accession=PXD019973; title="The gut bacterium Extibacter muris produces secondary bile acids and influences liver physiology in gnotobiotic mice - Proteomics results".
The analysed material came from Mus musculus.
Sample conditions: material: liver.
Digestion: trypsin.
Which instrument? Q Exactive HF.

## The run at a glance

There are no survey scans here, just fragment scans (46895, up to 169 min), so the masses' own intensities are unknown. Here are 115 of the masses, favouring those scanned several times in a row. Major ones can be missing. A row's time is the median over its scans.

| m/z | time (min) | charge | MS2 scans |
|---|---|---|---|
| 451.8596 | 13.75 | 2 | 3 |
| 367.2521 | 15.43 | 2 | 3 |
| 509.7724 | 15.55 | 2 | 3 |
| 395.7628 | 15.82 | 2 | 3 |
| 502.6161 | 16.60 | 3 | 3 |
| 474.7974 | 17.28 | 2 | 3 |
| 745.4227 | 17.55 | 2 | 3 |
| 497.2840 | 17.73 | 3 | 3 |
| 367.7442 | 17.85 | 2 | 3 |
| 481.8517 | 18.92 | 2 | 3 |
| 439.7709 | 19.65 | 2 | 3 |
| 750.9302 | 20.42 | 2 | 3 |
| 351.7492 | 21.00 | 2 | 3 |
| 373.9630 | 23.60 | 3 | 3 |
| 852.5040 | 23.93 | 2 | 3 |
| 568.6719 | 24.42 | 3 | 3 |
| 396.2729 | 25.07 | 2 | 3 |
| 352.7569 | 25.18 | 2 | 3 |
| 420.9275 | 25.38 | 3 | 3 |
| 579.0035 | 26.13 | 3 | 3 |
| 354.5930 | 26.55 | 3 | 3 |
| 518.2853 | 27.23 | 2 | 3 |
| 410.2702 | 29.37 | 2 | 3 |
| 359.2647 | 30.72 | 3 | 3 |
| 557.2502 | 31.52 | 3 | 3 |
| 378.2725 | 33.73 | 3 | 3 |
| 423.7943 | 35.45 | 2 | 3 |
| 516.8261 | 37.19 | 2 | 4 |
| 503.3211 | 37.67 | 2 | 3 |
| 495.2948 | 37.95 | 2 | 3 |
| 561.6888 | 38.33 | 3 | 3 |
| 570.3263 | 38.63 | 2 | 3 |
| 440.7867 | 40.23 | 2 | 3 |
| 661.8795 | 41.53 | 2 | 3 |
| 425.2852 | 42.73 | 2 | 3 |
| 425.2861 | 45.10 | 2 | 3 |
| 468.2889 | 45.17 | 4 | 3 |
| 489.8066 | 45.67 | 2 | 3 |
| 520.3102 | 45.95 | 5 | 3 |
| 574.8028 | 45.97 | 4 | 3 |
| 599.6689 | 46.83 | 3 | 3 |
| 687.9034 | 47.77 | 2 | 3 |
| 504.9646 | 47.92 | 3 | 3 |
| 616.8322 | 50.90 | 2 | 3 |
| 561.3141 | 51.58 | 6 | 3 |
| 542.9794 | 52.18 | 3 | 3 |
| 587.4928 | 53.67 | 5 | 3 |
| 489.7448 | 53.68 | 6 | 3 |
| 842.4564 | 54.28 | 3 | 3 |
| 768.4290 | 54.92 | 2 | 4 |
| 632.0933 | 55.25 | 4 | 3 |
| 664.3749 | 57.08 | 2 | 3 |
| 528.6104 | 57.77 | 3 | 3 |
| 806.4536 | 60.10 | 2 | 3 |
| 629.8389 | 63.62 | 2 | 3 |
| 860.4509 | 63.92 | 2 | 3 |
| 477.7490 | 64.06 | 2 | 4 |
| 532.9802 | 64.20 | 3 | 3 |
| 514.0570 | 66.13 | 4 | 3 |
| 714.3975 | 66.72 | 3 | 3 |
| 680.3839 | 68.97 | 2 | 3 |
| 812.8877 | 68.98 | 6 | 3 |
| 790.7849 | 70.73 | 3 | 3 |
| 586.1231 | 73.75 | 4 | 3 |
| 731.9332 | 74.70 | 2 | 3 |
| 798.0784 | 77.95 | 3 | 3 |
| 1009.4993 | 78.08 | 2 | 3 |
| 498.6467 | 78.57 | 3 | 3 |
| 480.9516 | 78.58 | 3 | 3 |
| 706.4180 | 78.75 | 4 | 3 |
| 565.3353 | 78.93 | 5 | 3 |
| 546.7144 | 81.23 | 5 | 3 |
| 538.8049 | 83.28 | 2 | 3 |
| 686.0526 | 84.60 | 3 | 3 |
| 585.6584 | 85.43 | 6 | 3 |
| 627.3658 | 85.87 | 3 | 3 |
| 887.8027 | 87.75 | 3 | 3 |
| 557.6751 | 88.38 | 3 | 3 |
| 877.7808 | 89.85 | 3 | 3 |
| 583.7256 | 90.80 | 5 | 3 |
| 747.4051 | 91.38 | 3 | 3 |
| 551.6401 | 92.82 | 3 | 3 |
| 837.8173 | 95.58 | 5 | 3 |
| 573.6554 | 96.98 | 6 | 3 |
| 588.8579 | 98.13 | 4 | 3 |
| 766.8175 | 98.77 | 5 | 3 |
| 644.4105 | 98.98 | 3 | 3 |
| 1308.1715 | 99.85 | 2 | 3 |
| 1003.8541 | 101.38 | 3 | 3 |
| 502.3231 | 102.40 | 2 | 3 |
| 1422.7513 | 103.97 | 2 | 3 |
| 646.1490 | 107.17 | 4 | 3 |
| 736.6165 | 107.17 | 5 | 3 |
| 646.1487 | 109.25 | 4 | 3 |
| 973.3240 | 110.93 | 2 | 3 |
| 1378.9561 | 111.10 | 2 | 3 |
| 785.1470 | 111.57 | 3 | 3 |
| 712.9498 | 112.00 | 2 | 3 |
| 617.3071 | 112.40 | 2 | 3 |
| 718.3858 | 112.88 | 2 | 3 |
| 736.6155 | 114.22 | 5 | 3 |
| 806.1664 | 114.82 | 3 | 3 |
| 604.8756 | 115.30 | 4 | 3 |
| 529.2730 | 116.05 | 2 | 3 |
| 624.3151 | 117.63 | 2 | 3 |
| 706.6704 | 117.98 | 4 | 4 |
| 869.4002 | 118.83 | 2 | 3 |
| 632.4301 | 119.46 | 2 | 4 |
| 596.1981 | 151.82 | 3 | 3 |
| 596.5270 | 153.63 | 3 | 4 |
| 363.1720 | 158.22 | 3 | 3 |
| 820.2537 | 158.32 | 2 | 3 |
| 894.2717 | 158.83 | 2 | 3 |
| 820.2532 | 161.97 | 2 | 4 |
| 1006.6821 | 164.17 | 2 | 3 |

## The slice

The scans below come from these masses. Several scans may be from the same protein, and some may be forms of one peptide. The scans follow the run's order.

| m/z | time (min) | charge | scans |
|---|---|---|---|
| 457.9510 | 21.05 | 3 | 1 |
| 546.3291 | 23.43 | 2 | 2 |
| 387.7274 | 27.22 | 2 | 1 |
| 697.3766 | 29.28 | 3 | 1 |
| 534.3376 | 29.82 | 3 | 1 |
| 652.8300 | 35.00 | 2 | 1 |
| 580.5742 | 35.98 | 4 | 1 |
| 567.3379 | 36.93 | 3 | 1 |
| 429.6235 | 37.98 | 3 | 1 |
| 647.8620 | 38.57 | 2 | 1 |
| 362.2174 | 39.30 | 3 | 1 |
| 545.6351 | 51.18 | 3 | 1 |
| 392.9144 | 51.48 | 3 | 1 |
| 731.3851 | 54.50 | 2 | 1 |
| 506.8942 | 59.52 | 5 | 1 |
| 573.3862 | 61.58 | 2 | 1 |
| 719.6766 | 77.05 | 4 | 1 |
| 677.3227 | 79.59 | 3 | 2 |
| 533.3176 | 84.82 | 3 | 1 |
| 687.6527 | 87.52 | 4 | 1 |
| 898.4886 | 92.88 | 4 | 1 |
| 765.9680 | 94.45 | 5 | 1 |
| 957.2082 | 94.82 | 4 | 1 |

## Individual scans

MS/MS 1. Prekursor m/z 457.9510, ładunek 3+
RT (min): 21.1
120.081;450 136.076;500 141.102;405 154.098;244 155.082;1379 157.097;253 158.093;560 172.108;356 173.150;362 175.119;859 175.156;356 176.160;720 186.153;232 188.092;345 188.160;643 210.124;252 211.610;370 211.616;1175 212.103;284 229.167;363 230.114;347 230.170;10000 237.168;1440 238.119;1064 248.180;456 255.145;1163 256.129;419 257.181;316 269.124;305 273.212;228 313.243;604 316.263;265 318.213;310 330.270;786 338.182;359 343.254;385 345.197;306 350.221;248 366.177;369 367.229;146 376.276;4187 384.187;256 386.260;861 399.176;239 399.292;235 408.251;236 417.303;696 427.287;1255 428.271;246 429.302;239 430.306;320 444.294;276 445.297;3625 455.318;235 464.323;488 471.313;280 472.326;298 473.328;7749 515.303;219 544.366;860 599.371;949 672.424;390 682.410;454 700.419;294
Identified fragments:
376.28	y1
473.33	y2
237.17	y2^2
544.37	y3
672.42	y4
445.30	b2
599.37	b4
700.42	b5
455.32	y2-H2O
427.29	b2-H2O
428.27	b2-NH3
682.41	b5-H2O
330.27	a1
417.30	a2
155.08	PG internal
212.10	TQ-H2O internal
230.11	TQ internal
238.12	PGT-H2O internal
256.13	PGT internal
384.19	PGTQ internal
230.17	intact tag
Putative peptide: K[TMT6plex]SPGTQAPK[TMT6plex] (0.85); or [TMT6plex]-KSPGTQAPK[TMT6plex] (0.05)
Localization is not certain.
Source protein: Nucleolar and coiled-body phosphoprotein 1 (Nolc1, E9Q5C9)

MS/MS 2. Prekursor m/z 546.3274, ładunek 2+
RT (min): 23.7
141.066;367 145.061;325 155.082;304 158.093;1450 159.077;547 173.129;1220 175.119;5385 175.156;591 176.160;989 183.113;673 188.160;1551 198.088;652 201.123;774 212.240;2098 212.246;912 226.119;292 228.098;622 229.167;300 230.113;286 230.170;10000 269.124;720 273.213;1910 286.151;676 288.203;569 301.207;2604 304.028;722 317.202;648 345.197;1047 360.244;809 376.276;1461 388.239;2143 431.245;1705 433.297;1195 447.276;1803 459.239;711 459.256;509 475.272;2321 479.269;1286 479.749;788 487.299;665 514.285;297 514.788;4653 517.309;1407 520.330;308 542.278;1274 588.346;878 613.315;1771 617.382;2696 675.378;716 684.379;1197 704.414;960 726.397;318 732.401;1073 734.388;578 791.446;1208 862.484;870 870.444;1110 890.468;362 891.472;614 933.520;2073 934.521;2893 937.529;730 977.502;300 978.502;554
Identified fragments:
376.28	y1
433.30	y2
520.33	y3
617.38	y4
704.41	y5
791.45	y6
301.21	b1
388.24	b2
475.27	b3
273.21	a1
360.24	a2
447.28	a3
230.17	intact tag
Putative peptide: [TMT6plex]-ASSPSGK[TMT6plex] (0.99)
Source protein: Threonine--tRNA ligase 1, cytoplasmic (Tars1, Q9D0R2)

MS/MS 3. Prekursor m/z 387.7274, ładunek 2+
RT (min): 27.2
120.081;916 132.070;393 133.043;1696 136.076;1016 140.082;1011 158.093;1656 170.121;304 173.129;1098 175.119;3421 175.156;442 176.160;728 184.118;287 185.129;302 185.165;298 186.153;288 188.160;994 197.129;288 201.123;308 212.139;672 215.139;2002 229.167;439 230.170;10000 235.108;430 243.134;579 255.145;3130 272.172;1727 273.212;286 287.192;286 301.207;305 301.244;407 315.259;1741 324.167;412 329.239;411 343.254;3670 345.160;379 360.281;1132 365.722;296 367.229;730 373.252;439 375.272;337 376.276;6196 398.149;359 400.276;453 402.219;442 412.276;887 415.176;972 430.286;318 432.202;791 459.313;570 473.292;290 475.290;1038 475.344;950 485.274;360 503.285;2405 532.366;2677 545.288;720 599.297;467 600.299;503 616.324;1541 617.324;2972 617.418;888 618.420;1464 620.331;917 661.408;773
Identified fragments: none
Putative peptide: unidentified

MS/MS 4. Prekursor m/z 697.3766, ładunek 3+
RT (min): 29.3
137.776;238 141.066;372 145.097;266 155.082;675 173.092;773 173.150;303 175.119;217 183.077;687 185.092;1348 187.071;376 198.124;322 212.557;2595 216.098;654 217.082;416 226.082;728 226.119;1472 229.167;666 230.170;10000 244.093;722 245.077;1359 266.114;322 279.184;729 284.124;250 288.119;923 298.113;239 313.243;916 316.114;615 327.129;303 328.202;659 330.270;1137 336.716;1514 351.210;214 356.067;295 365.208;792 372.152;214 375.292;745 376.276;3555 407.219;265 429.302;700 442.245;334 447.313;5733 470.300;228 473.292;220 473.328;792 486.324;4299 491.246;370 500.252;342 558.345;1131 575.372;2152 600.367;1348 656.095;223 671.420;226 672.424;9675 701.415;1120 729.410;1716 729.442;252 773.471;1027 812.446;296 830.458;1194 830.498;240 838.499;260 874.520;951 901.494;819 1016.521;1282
Identified fragments:
376.28	y1
447.31	y2
575.37	y3
672.42	y4
336.72	y4^2
773.47	y5
874.52	y6
486.32	b2
600.37	b3
729.41	b4
365.21	b4^2
830.46	b5
901.49	b6
1016.52	b7
429.30	y2-H2O
558.35	y3-NH3
328.20	y4-NH3^2
812.45	b5-H2O
407.22	b5-NH3^2
442.25	b6-H2O^2
500.25	b7-NH3^2
330.27	a1
701.42	a4
145.10	TA-CO internal
155.08	TA-H2O internal
173.09	TA internal
187.07	AD internal
198.12	PQ-CO internal
216.10	NE-CO internal
217.08	DE-CO internal
226.08	NE-H2O internal
226.12	PQ internal
244.09	NE internal
245.08	DE internal
288.12	TAD internal
316.11	ADE internal
372.15	QNE internal
230.17	intact tag
Putative peptide: K[TMT6plex]QNETADEATTPQAK[TMT6plex] (0.99)
Source protein: Nucleolar and coiled-body phosphoprotein 1 (Nolc1, E9Q5C9)

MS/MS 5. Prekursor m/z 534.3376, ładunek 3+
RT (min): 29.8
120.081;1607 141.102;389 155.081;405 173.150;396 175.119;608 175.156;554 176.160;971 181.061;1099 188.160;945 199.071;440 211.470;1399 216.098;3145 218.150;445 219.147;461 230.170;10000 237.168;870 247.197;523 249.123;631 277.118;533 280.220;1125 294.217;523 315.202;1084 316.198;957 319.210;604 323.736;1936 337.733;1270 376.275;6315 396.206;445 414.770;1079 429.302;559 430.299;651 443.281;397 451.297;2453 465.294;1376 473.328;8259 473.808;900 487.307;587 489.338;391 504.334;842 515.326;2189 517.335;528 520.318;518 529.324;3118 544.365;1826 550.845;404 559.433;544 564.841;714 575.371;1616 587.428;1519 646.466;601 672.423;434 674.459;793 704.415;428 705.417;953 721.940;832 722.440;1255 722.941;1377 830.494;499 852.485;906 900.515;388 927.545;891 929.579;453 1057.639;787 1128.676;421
Against scan 1, the neutral mass is about 229.16 Da heavier. The peaks in common include scan 1's y1, y2, y2^2, y3 and y4. Shifted by that mass: scan 1's b2 to 674.46, b5 to 929.58.
Identified fragments:
376.28	y1
473.33	y2
237.17	y2^2
544.37	y3
672.42	y4
830.49	y6
927.55	y7
587.43	b1
294.22	b1^2
674.46	b2
337.73	b2^2
414.77	b4^2
929.58	b5
465.29	b5^2
1057.64	b6
529.32	b6^2
1128.68	b7
564.84	b7^2
520.32	b6-H2O^2
559.43	a1
646.47	a2
155.08	PG internal
230.17	intact tag
Putative peptide: [TMT6plex]-K[TMT6plex]SPGTQAPK[TMT6plex] (0.99)
Source protein: Nucleolar and coiled-body phosphoprotein 1 (Nolc1, E9Q5C9)

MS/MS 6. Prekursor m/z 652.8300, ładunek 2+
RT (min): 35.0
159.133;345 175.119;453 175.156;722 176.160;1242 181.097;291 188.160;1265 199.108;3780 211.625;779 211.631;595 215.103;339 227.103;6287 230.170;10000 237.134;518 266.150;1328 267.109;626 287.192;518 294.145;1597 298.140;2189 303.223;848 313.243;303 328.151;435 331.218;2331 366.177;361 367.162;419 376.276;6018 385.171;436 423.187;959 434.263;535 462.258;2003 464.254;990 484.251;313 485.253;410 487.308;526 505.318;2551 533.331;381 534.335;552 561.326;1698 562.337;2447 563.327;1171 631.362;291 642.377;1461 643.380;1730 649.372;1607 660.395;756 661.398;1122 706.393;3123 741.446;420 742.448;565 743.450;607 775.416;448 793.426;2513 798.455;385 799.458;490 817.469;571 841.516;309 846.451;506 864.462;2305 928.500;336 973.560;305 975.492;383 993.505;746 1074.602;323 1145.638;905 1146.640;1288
Identified fragments:
376.28	y1
505.32	y2
562.34	y3
649.37	y4
706.39	y5
793.43	y6
864.46	y7
993.51	y8
215.10	b2
487.31	y2-H2O
631.36	y4-H2O
775.42	y6-H2O
846.45	y7-H2O
975.49	y8-H2O
294.15	b3-H2O
423.19	b4-H2O
298.14	PEA internal
328.15	TPE internal
385.17	PEAS internal
230.17	intact tag
Putative peptide: [Acetyl]-ATPEASGSGEK[TMT6plex] (0.99)
Source protein: Cytochrome b5 type B (Cyb5b, Q9CQX2)
Likely co-fragmented peptide: [TMT6plex]-TMVVHEK[TMT6plex], charge 2, m/z 651.39; its peaks: b2 462.26, b3 561.33, y3 642.38, b4 660.40, y4 741.45

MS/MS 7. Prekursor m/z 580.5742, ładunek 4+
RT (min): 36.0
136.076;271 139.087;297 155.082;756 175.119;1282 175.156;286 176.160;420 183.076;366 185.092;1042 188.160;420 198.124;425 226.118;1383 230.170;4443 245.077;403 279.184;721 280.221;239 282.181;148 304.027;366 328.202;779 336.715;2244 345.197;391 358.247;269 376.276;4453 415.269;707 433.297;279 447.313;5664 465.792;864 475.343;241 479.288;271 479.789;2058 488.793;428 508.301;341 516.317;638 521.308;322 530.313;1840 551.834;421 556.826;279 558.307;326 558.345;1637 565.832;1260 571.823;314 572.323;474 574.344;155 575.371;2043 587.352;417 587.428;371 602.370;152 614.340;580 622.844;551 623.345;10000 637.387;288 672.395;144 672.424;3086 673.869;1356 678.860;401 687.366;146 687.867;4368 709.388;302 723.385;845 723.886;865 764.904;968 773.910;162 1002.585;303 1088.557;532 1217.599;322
Relative to scan 4, the neutral mass is about 229.16 Da heavier. Shared peaks include scan 4's y1, y2, y3, y4 and y4^2. Moved by the same mass, divided by the ion's charge: that scan's b4^2 to 479.79.
Identified fragments:
376.28	y1
447.31	y2
575.37	y3
672.42	y4
336.72	y4^2
587.43	b1
358.25	b2^2
415.27	b3^2
479.79	b4^2
530.31	b5^2
565.83	b6^2
623.35	b7^2
687.87	b8^2
723.39	b9^2
773.91	b10^2
558.35	y3-NH3
328.20	y4-NH3^2
521.31	b5-H2O^2
556.83	b6-H2O^2
614.34	b7-H2O^2
678.86	b8-H2O^2
764.90	b10-H2O^2
198.12	PQ-CO internal
226.12	PQ internal
245.08	DE internal
230.17	intact tag
723.89	b9^2 isotope
Putative peptide: [TMT6plex]-K[TMT6plex]QNETADEATTPQAK[TMT6plex] (0.99)
Source protein: Nucleolar and coiled-body phosphoprotein 1 (Nolc1, E9Q5C9)

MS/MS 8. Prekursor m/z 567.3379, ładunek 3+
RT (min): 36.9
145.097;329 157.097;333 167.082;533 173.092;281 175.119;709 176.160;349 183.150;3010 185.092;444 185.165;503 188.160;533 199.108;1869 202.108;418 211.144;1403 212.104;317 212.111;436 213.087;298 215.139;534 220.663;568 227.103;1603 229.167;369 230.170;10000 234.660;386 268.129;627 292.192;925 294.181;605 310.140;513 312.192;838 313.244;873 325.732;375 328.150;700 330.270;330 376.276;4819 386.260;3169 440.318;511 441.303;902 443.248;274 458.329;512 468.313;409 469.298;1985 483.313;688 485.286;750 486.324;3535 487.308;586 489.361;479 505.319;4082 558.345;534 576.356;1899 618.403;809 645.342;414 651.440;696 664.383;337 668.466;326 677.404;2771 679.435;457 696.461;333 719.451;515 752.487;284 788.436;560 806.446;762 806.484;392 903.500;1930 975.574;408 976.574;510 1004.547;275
Identified fragments:
376.28	y1
505.32	y2
576.36	y3
677.40	y4
806.45	y5
903.50	y6
1004.55	y7
486.32	b2
292.19	b3^2
696.46	b4
487.31	y2-H2O
558.35	y3-H2O
788.44	y5-H2O
443.25	y6-H2O^2
468.31	b2-H2O
469.30	b2-NH3
234.66	b2-H2O^2
679.44	b4-NH3
458.33	a2
668.47	a4
294.18	PIT-H2O internal
310.14	TPE-H2O internal
312.19	PIT internal
328.15	TPE internal
230.17	intact tag
Putative peptide: QK[TMT6plex]PITPETAEK[TMT6plex] (0.99)
Source protein: Cell division control protein 42 homolog (Cdc42, P60766)

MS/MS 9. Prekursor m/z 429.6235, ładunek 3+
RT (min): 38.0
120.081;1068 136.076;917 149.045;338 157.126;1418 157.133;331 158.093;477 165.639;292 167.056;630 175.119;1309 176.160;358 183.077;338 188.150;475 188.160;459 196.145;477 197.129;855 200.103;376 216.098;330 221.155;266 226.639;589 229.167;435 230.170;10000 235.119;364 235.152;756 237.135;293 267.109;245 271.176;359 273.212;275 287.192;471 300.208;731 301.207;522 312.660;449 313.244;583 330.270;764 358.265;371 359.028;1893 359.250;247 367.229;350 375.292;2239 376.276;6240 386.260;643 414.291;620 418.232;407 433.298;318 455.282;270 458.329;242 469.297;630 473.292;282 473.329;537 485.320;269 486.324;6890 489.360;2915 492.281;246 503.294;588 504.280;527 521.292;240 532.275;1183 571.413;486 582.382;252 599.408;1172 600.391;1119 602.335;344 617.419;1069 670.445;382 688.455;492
Identified fragments:
376.28	y1
489.36	y2
617.42	y3
688.46	y4
486.32	b2
599.41	b3
300.21	b3^2
670.45	b4
358.27	y1-H2O
359.25	y1-NH3
600.39	y3-NH3
469.30	b2-NH3
235.15	b2-NH3^2
582.38	b3-NH3
330.27	a1
458.33	a2
571.41	a3
230.17	intact tag
Putative peptide: K[TMT6plex]QLAQIK[TMT6plex] (0.65); or [TMT6plex]-KQLAQIK[TMT6plex] (0.10); or something else (0.25)
Localization is not certain.
Source protein: Transitional endoplasmic reticulum ATPase (Vcp, Q01853), if the peptide is right

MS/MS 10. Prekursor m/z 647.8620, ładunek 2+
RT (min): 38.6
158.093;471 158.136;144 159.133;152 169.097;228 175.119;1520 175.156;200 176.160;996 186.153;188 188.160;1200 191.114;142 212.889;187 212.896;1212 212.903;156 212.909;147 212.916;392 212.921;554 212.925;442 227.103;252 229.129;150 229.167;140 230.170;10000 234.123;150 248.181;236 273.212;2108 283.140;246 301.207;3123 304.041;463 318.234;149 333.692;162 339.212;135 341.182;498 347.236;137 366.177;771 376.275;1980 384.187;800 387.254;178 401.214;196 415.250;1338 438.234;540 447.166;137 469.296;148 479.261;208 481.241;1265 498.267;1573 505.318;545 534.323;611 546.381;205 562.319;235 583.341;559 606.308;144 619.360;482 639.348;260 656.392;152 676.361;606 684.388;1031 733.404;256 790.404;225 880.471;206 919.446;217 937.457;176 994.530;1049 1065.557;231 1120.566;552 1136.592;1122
Identified fragments:
376.28	y1
505.32	y2
619.36	y3
733.40	y4
880.47	y5
301.21	b1
415.25	b2
562.32	b3
676.36	b4
790.40	b5
919.45	b6
273.21	a1
387.25	a2
534.32	a3
639.35	prec-NH3^2
230.17	intact tag
Putative peptide: [TMT6plex]-ANFNNEK[TMT6plex] (0.99)
Source protein: Acylphosphatase-1 (Acyp1, P56376)

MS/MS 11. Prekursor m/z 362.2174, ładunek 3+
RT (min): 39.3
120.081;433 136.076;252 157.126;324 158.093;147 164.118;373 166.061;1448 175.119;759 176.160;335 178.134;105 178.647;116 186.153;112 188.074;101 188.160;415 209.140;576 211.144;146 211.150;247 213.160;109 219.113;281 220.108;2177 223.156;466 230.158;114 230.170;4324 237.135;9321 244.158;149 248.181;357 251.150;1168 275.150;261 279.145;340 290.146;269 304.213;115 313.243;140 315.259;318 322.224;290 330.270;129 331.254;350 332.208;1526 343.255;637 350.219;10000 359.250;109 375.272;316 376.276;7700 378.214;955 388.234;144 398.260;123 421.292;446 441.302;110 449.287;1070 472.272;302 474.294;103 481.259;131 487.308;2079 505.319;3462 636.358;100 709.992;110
Identified fragments:
376.28	y1
505.32	y2
636.36	y3
237.14	b2
350.22	b3
449.29	b4
359.25	y1-NH3
487.31	y2-H2O
244.16	y2-H2O^2
332.21	b3-H2O
209.14	a2
322.22	a3
421.29	a4
213.16	LV internal
223.16	HL-CO internal
251.15	HL internal
481.26	HLVM internal
230.17	intact tag
Putative peptide: VHLVMEK[TMT6plex] (0.98)
Source protein: Phytanoyl-CoA dioxygenase, peroxisomal (Phyh, O35386)

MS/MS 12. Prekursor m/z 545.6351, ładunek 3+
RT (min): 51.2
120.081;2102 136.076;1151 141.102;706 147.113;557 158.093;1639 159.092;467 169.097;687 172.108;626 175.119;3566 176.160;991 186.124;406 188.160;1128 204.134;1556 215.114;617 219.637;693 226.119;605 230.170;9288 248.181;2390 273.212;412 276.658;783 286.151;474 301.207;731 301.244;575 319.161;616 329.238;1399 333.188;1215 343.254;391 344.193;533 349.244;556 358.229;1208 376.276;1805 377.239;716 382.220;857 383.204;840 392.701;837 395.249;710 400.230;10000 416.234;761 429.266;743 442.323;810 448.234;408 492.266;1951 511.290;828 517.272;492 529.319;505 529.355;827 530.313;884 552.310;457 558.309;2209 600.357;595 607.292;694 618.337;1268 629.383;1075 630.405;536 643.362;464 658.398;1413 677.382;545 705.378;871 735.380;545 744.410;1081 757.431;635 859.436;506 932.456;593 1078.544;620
Identified fragments:
175.12	y1
400.23	y4
377.24	b1
492.27	b2
607.29	b3
511.29	b5^2
618.34	b7^2
158.09	y1-NH3
215.11	y2-NH3
286.15	y3-NH3
382.22	y4-H2O
383.20	y4-NH3
552.31	b6-NH3^2
349.24	a1
226.12	PAG internal
530.31	DGK[TMT6plex] internal
629.38	DGK[TMT6plex]V internal
120.08	imm. F
230.17	intact tag
Putative peptide: [TMT6plex]-FN[Deamidated]DGK[TMT6plex]VDPAGR (0.99)
Source protein: Regucalcin (Rgn, Q64374)

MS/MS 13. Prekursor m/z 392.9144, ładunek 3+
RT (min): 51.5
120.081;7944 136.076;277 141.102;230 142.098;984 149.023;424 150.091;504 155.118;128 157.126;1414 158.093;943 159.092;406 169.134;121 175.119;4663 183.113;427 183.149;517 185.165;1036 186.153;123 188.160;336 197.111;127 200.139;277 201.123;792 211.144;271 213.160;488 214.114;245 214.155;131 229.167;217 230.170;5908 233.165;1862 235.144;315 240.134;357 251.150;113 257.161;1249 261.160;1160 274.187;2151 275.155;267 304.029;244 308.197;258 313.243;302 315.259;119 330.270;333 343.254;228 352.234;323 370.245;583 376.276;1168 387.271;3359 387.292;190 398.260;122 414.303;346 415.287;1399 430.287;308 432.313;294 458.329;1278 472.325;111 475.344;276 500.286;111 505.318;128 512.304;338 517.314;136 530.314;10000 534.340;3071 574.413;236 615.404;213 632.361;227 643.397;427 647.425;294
Identified fragments:
175.12	y1
274.19	y2
387.27	y3
534.34	y4
647.43	y5
415.29	b2
530.31	b3
643.40	b4
158.09	y1-NH3
257.16	y2-NH3
370.25	y3-NH3
517.31	y4-NH3
398.26	b2-NH3
512.30	b3-H2O
330.27	a1
387.29	a2
615.40	a4
185.17	LV-CO internal
213.16	LV internal
233.17	IF-CO internal
261.16	IF internal
120.08	imm. F
230.17	intact tag
Putative peptide: K[TMT6plex]GDIFLVR (0.90); or [TMT6plex]-KGDIFLVR (0.05)
Localization is not certain.
Source protein: Transitional endoplasmic reticulum ATPase (Vcp, Q01853)

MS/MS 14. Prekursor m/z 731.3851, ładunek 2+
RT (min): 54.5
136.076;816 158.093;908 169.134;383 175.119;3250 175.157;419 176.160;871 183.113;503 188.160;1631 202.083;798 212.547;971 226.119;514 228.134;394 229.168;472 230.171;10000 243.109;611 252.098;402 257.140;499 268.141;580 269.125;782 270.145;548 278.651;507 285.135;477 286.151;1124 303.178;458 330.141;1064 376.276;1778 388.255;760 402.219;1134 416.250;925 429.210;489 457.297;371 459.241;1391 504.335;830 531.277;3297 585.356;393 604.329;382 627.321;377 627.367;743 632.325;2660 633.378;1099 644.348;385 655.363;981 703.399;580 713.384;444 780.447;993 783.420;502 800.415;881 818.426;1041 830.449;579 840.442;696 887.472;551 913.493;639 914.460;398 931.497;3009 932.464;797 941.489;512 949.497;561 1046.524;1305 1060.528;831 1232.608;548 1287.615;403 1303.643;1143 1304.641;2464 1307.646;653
Identified fragments:
175.12	y1
303.18	y2
644.35	y5
830.45	y7
931.50	y8
1046.52	y9
416.25	b1
531.28	b2
632.33	b3
818.43	b5
932.46	b6
1060.53	b7
158.09	y1-NH3
286.15	y2-NH3
627.32	y5-NH3
913.49	y8-H2O
713.38	b4-H2O
800.42	b5-H2O
914.46	b6-H2O
388.26	a1
604.33	a3
330.14	SNQ internal
429.21	VSNQ internal
230.17	intact tag
Putative peptide: [TMT6plex]-WDTVSNQVQR (0.99)
Source protein: Regucalcin (Rgn, Q64374)

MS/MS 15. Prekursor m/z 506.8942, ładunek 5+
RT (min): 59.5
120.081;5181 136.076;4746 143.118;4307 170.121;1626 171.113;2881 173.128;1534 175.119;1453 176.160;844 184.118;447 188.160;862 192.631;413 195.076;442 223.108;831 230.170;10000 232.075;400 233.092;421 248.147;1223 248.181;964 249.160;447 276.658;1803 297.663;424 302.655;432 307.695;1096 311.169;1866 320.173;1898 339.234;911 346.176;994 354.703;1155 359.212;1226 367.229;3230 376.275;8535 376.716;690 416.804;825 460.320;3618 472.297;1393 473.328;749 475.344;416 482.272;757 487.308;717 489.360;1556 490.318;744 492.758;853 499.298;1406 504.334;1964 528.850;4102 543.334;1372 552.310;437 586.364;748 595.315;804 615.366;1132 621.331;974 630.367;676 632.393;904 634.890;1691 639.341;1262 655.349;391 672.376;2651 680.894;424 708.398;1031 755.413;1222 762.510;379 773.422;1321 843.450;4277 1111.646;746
Identified fragments:
376.28	y1
416.80	y3^2
460.32	y4^2
528.85	y5^2
586.36	y6^2
634.89	y7^2
367.23	b1
184.12	b1^2
248.15	b2^2
552.31	b3
276.66	b3^2
639.34	b4
320.17	b4^2
376.72	b5^2
621.33	b4-H2O
311.17	b4-H2O^2
492.76	b7-H2O^2
339.23	a1
120.08	imm. F
136.08	imm. Y
230.17	intact tag
Putative peptide: [TMT6plex]-HQGSLYSLFPDHSVK[TMT6plex]K[TMT6plex] (0.98)
Source protein: Regucalcin (Rgn, Q64374)

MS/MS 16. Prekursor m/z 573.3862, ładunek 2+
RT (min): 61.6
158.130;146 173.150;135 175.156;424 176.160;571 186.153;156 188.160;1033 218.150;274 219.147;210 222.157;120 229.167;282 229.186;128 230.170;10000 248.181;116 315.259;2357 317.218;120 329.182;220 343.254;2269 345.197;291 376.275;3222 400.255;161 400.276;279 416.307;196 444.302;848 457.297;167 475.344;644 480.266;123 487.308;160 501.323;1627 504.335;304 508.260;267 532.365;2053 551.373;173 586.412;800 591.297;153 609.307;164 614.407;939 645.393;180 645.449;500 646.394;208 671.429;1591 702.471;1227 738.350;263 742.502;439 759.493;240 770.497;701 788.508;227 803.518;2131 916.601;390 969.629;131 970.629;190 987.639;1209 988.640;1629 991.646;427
Identified fragments:
376.28	y1
475.34	y2
532.37	y3
645.45	y4
702.47	y5
803.52	y6
343.25	b1
444.30	b2
501.32	b3
614.41	b4
671.43	b5
770.50	b6
315.26	a1
416.31	a2
586.41	a4
742.50	a6
329.18	TGLG internal
230.17	intact tag
Putative peptide: [TMT6plex]-ITGLGVK[TMT6plex] (0.99)
Source protein: Regucalcin (Rgn, Q64374)

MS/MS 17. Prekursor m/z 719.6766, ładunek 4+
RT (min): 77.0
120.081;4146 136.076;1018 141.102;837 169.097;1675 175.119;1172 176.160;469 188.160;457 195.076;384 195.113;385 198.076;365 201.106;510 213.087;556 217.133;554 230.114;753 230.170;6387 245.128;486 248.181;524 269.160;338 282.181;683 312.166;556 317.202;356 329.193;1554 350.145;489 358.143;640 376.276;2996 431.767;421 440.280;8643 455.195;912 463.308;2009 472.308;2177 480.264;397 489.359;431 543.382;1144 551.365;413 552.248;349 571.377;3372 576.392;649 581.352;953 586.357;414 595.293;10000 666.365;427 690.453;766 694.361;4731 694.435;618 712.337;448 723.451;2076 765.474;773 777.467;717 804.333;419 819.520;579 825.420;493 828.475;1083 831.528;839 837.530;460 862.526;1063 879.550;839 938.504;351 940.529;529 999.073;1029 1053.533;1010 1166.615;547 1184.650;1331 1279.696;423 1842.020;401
Identified fragments:
175.12	y1
329.19	y3
879.55	y8
440.28	y8^2
472.31	b2
571.38	b3
831.53	b5
828.48	b13^2
999.07	b16^2
312.17	y3-NH3
581.35	y5-NH3
694.44	y6-NH3
765.47	y7-NH3
862.53	y8-NH3
431.77	y8-NH3^2
543.38	a3
230.11	GAT internal
282.18	PAI internal
551.37	PAILR internal
120.08	imm. F
230.17	intact tag
Putative peptide: [TMT6plex]-KNVFIIGATNRPDIIDPAILRPGR (0.80); or K[TMT6plex]NVFIIGATNRPDIIDPAILRPGR (0.10)
Localization is not certain.
Source protein: Transitional endoplasmic reticulum ATPase (Vcp, Q01853)

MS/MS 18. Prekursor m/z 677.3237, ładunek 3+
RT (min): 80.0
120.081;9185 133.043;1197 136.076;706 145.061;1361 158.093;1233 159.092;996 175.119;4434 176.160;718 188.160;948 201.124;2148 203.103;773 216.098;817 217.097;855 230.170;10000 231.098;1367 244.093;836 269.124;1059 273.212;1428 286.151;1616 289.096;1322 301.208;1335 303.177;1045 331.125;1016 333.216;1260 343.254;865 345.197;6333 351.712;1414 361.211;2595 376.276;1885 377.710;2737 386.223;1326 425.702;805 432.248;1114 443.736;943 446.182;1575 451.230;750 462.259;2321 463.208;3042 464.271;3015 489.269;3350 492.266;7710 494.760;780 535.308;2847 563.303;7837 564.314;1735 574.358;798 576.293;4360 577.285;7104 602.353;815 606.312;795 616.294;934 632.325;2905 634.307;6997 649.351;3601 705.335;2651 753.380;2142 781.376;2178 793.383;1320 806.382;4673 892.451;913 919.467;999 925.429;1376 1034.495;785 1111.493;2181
Identified fragments:
175.12	y1
303.18	y2
463.21	y3
576.29	y4
705.34	y5
806.38	y6
919.47	y7
1034.50	y8
361.21	b1
462.26	b2
577.29	b3
634.31	b4
781.38	b5
925.43	b7
1111.49	b9
158.09	y1-NH3
286.15	y2-NH3
446.18	y3-NH3
451.23	y7-H2O^2
616.29	b4-H2O
333.22	a1
606.31	a4
753.38	a5
145.06	SG internal
203.10	TE-CO internal
216.10	SGA internal
231.10	TE internal
244.09	GAD internal
289.10	C[Carbamidomethyl]Q internal
331.13	SGAD internal
120.08	imm. F
133.04	imm. C(cam)
230.17	intact tag
Putative peptide: [TMT6plex]-MTN[Deamidated]GFSGADLTEIC[Carbamidomethyl]QR (0.99)
Source protein: Transitional endoplasmic reticulum ATPase (Vcp, Q01853)

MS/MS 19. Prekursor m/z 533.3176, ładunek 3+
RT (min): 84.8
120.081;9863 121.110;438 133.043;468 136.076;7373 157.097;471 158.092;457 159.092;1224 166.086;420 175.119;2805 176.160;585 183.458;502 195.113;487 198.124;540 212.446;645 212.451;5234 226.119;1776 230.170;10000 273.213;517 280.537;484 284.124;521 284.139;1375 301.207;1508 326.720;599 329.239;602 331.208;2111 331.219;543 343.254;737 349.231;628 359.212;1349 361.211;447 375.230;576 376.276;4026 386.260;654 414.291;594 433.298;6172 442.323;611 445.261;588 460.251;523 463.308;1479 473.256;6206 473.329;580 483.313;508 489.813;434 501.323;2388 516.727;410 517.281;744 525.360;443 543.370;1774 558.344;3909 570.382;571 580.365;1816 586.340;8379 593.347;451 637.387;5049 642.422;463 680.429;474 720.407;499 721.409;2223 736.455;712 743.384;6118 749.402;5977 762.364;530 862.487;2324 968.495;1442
Identified fragments:
376.28	y1
433.30	y2
580.37	y3
637.39	y4
736.46	y5
359.21	b1
473.26	b2
586.34	b3
749.40	b4
862.49	b5
331.22	a1
445.26	a2
558.34	a3
721.41	a4
157.10	VG internal
120.08	imm. F
136.08	imm. Y
230.17	intact tag
Putative peptide: [TMT6plex]-ENLYLVGFGK[TMT6plex] (0.99)
Source protein: Glycerate kinase (Glyctk, Q8QZY2)

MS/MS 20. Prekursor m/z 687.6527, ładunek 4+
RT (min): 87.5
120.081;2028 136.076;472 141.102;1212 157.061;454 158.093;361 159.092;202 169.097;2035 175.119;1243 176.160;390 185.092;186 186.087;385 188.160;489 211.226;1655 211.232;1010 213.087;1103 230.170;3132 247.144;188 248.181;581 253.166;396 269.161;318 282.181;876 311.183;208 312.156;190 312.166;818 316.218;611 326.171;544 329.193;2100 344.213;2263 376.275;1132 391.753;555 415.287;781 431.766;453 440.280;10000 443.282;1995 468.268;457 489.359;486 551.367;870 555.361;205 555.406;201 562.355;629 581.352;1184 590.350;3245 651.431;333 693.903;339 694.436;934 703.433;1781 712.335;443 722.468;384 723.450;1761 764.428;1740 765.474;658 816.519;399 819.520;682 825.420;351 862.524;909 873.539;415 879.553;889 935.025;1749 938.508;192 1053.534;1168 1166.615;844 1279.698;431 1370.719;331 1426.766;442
Identified fragments:
175.12	y1
329.19	y3
391.75	y7^2
879.55	y8
440.28	y8^2
344.21	b1
443.28	b2
590.35	b3
703.43	b4
816.52	b5
873.54	b6
764.43	b12^2
935.03	b15^2
158.09	y1-NH3
311.18	y3-H2O
312.17	y3-NH3
468.27	y4-NH3
581.35	y5-NH3
694.44	y6-NH3
765.47	y7-NH3
862.52	y8-NH3
431.77	y8-NH3^2
316.22	a1
415.29	a2
562.36	a3
141.10	PA-CO internal
169.10	PA internal
185.09	PD-CO internal
213.09	PD internal
247.14	VF internal
282.18	PAI internal
326.17	PDI internal
551.37	PAILR internal
120.08	imm. F
230.17	intact tag
Putative peptide: [TMT6plex]-NVFIIGATNRPDIIDPAILRPGR (0.99)
Source protein: Transitional endoplasmic reticulum ATPase (Vcp, Q01853)

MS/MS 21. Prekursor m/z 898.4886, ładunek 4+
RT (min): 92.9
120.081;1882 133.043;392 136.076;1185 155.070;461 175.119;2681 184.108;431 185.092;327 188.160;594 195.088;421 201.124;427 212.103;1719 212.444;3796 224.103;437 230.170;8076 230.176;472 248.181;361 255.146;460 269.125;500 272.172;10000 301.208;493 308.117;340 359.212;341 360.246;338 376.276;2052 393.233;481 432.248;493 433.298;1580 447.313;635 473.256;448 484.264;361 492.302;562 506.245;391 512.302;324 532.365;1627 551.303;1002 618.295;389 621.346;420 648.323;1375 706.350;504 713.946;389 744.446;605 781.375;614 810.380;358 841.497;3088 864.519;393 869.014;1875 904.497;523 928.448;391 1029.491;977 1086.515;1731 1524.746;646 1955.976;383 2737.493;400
Identified fragments:
376.28	y1
433.30	y2
532.37	y3
744.45	y5
841.50	y6
713.95	y9^2
864.52	y12^2
393.23	b1
492.30	b2
621.35	b3
781.38	b4
928.45	b5
1029.49	b6
1086.52	b7
269.13	GPN internal
120.08	imm. F
133.04	imm. C(cam)
136.08	imm. Y
230.17	intact tag
Putative peptide: [TMT6plex]-YVEC[Carbamidomethyl]FTGPNIMALHGMLIN[Deamidated]K[TMT6plex]PPDVGK[TMT6plex] with an M+1 precursor (0.50); or [TMT6plex]-YVEC[Carbamidomethyl]FTGPNIMALHGMLINK[TMT6plex]PPDVGK[TMT6plex] with an M+2 precursor (0.20); or [TMT6plex]-YVEC[Carbamidomethyl]FTGPN[Deamidated]IMALHGMLINK[TMT6plex]PPDVGK[TMT6plex] with an M+1 precursor (0.20)
Deamidation and a 13C precursor both add about 1 Da.
Source protein: Phytanoyl-CoA dioxygenase, peroxisomal (Phyh, O35386)

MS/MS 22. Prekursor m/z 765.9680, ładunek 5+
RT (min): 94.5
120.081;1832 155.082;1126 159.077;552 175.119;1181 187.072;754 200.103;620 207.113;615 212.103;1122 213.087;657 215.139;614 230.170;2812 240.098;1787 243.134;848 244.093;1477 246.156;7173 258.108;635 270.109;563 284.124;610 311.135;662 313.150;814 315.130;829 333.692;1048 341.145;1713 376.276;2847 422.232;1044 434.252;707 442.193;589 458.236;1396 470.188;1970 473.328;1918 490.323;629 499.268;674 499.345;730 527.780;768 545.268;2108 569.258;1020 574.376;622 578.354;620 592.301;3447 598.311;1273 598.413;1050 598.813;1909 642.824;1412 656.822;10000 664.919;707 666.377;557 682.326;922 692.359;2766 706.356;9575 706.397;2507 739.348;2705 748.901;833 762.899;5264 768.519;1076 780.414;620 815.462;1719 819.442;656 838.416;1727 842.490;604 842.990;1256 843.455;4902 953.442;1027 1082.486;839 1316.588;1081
Identified fragments:
175.12	y1
246.16	y2
458.24	y4
545.27	y5
682.33	y6
739.35	y7
838.42	y8
953.44	y9
1082.49	y10
1316.59	y12
490.32	b2
706.40	b4
843.46	b5
422.23	b5^2
499.27	b7^2
527.78	b8^2
592.30	b9^2
656.82	b10^2
706.36	b11^2
762.90	b12^2
819.44	b13^2
815.46	a5
155.08	PG internal
159.08	GE-CO internal
187.07	GE internal
200.10	QA internal
212.10	PGG internal
213.09	PD internal
215.14	LE-CO internal
240.10	EQ-H2O internal
243.13	LE internal
244.09	GGE internal
258.11	EQ internal
284.12	PDA internal
315.13	AGAD internal
341.15	PGGE internal
470.19	PGGEE internal
569.26	PGGEEV internal
120.08	imm. F
230.17	intact tag
Putative peptide: [TMT6plex]-FLSEHPGGEEVLLEQAGADATESFEDVGHSPDAR (0.99)
Source protein: Cytochrome b5 type B (Cyb5b, Q9CQX2)

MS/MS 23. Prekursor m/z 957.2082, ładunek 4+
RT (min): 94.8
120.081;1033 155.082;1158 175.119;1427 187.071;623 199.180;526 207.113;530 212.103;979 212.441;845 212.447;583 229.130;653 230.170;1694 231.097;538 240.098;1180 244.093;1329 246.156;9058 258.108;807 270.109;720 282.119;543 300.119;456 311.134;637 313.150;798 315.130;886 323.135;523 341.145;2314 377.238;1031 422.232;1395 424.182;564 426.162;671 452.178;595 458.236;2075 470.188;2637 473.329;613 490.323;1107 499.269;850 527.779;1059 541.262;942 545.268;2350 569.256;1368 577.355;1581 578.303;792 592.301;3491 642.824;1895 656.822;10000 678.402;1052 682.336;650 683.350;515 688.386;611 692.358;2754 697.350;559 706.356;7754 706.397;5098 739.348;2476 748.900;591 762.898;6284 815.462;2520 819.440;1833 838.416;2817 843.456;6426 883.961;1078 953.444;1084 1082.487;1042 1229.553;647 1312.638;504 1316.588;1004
The same neutral mass as scan 22, in a different charge state and at about the same time. Recurring here: that scan's y2, y4, y5, y7, y8, y9, y10 and y12.
Identified fragments:
175.12	y1
246.16	y2
458.24	y4
545.27	y5
739.35	y7
838.42	y8
953.44	y9
1082.49	y10
1229.55	y11
1316.59	y12
377.24	b1
490.32	b2
577.36	b3
706.40	b4
843.46	b5
422.23	b5^2
499.27	b7^2
527.78	b8^2
592.30	b9^2
1312.64	b10
656.82	b10^2
706.36	b11^2
762.90	b12^2
819.44	b13^2
883.96	b14^2
229.13	y2-NH3
688.39	b4-H2O
697.35	b11-H2O^2
678.40	a4
815.46	a5
155.08	PG internal
187.07	GE internal
212.10	PGG internal
231.10	TE internal
240.10	EQ-H2O internal
244.09	GGE internal
258.11	EQ internal
282.12	GHS internal
300.12	SPD internal
315.13	AGAD internal
341.15	PGGE internal
470.19	PGGEE internal
569.26	PGGEEV internal
120.08	imm. F
230.17	intact tag
Putative peptide: [TMT6plex]-FLSEHPGGEEVLLEQAGADATESFEDVGHSPDAR (0.99)
Source protein: Cytochrome b5 type B (Cyb5b, Q9CQX2)

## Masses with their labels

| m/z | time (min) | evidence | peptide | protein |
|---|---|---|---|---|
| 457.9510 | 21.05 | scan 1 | K[TMT6plex]SPGTQAPK[TMT6plex] (site uncertain) | Nolc1 |
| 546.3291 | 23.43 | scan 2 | [TMT6plex]-ASSPSGK[TMT6plex] | Tars1 |
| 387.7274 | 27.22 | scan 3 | unknown | - |
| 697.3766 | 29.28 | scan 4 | K[TMT6plex]QNETADEATTPQAK[TMT6plex] | Nolc1 |
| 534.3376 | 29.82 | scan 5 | [TMT6plex]-K[TMT6plex]SPGTQAPK[TMT6plex] | Nolc1 |
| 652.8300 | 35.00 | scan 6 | [Acetyl]-ATPEASGSGEK[TMT6plex] | Cyb5b |
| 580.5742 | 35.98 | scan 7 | [TMT6plex]-K[TMT6plex]QNETADEATTPQAK[TMT6plex] | Nolc1 |
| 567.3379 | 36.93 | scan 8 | QK[TMT6plex]PITPETAEK[TMT6plex] | Cdc42 |
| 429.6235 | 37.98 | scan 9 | K[TMT6plex]QLAQIK[TMT6plex] (uncertain) | Vcp, if the peptide is right |
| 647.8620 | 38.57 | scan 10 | [TMT6plex]-ANFNNEK[TMT6plex] | Acyp1 |
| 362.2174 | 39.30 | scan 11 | VHLVMEK[TMT6plex] | Phyh |
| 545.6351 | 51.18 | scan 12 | [TMT6plex]-FN[Deamidated]DGK[TMT6plex]VDPAGR | Rgn |
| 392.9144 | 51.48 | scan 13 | K[TMT6plex]GDIFLVR (site uncertain) | Vcp |
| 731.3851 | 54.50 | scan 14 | [TMT6plex]-WDTVSNQVQR | Rgn |
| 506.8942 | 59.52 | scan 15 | [TMT6plex]-HQGSLYSLFPDHSVK[TMT6plex]K[TMT6plex] | Rgn |
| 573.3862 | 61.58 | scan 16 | [TMT6plex]-ITGLGVK[TMT6plex] | Rgn |
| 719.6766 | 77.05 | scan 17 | [TMT6plex]-KNVFIIGATNRPDIIDPAILRPGR (site uncertain) | Vcp |
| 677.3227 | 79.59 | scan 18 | [TMT6plex]-MTN[Deamidated]GFSGADLTEIC[Carbamidomethyl]QR | Vcp |
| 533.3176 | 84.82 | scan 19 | [TMT6plex]-ENLYLVGFGK[TMT6plex] | Glyctk |
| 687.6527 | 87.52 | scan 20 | [TMT6plex]-NVFIIGATNRPDIIDPAILRPGR | Vcp |
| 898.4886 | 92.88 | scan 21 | [TMT6plex]-YVEC[Carbamidomethyl]FTGPNIMALHGMLIN[Deamidated]K[TMT6plex]PPDVGK[TMT6plex] with an M+1 precursor (uncertain) | Phyh |
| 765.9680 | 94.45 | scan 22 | [TMT6plex]-FLSEHPGGEEVLLEQAGADATESFEDVGHSPDAR | Cyb5b |
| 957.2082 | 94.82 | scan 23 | [TMT6plex]-FLSEHPGGEEVLLEQAGADATESFEDVGHSPDAR | Cyb5b |

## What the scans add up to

- Scans 1, 4, 5 and 7: 2 peptides of Nucleolar and coiled-body phosphoprotein 1 (Nolc1, E9Q5C9). These scans cover residues 311-319 and 590-604 of its 702 residues.
- Scans 6, 22 and 23: 2 peptides of Cytochrome b5 type B (Cyb5b, Q9CQX2). These scans cover residues 2-12 and 51-84 of its 146 residues.
- Scans 11 and 21: 2 peptides of Phytanoyl-CoA dioxygenase, peroxisomal (Phyh, O35386). These scans cover residues 142-167 and 246-252 of its 338 residues.
- Scans 12, 14, 15 and 16: 4 peptides of Regucalcin (Rgn, Q64374). These scans cover residues 42-51, 102-112, 130-145 and 284-290 of its 299 residues.
- Scans 13, 17, 18 and 20: 4 peptides of Transitional endoplasmic reticulum ATPase (Vcp, Q01853). These scans cover residues 148-155, 615-638 and 678-693 of its 806 residues. Scan 9 may belong here too.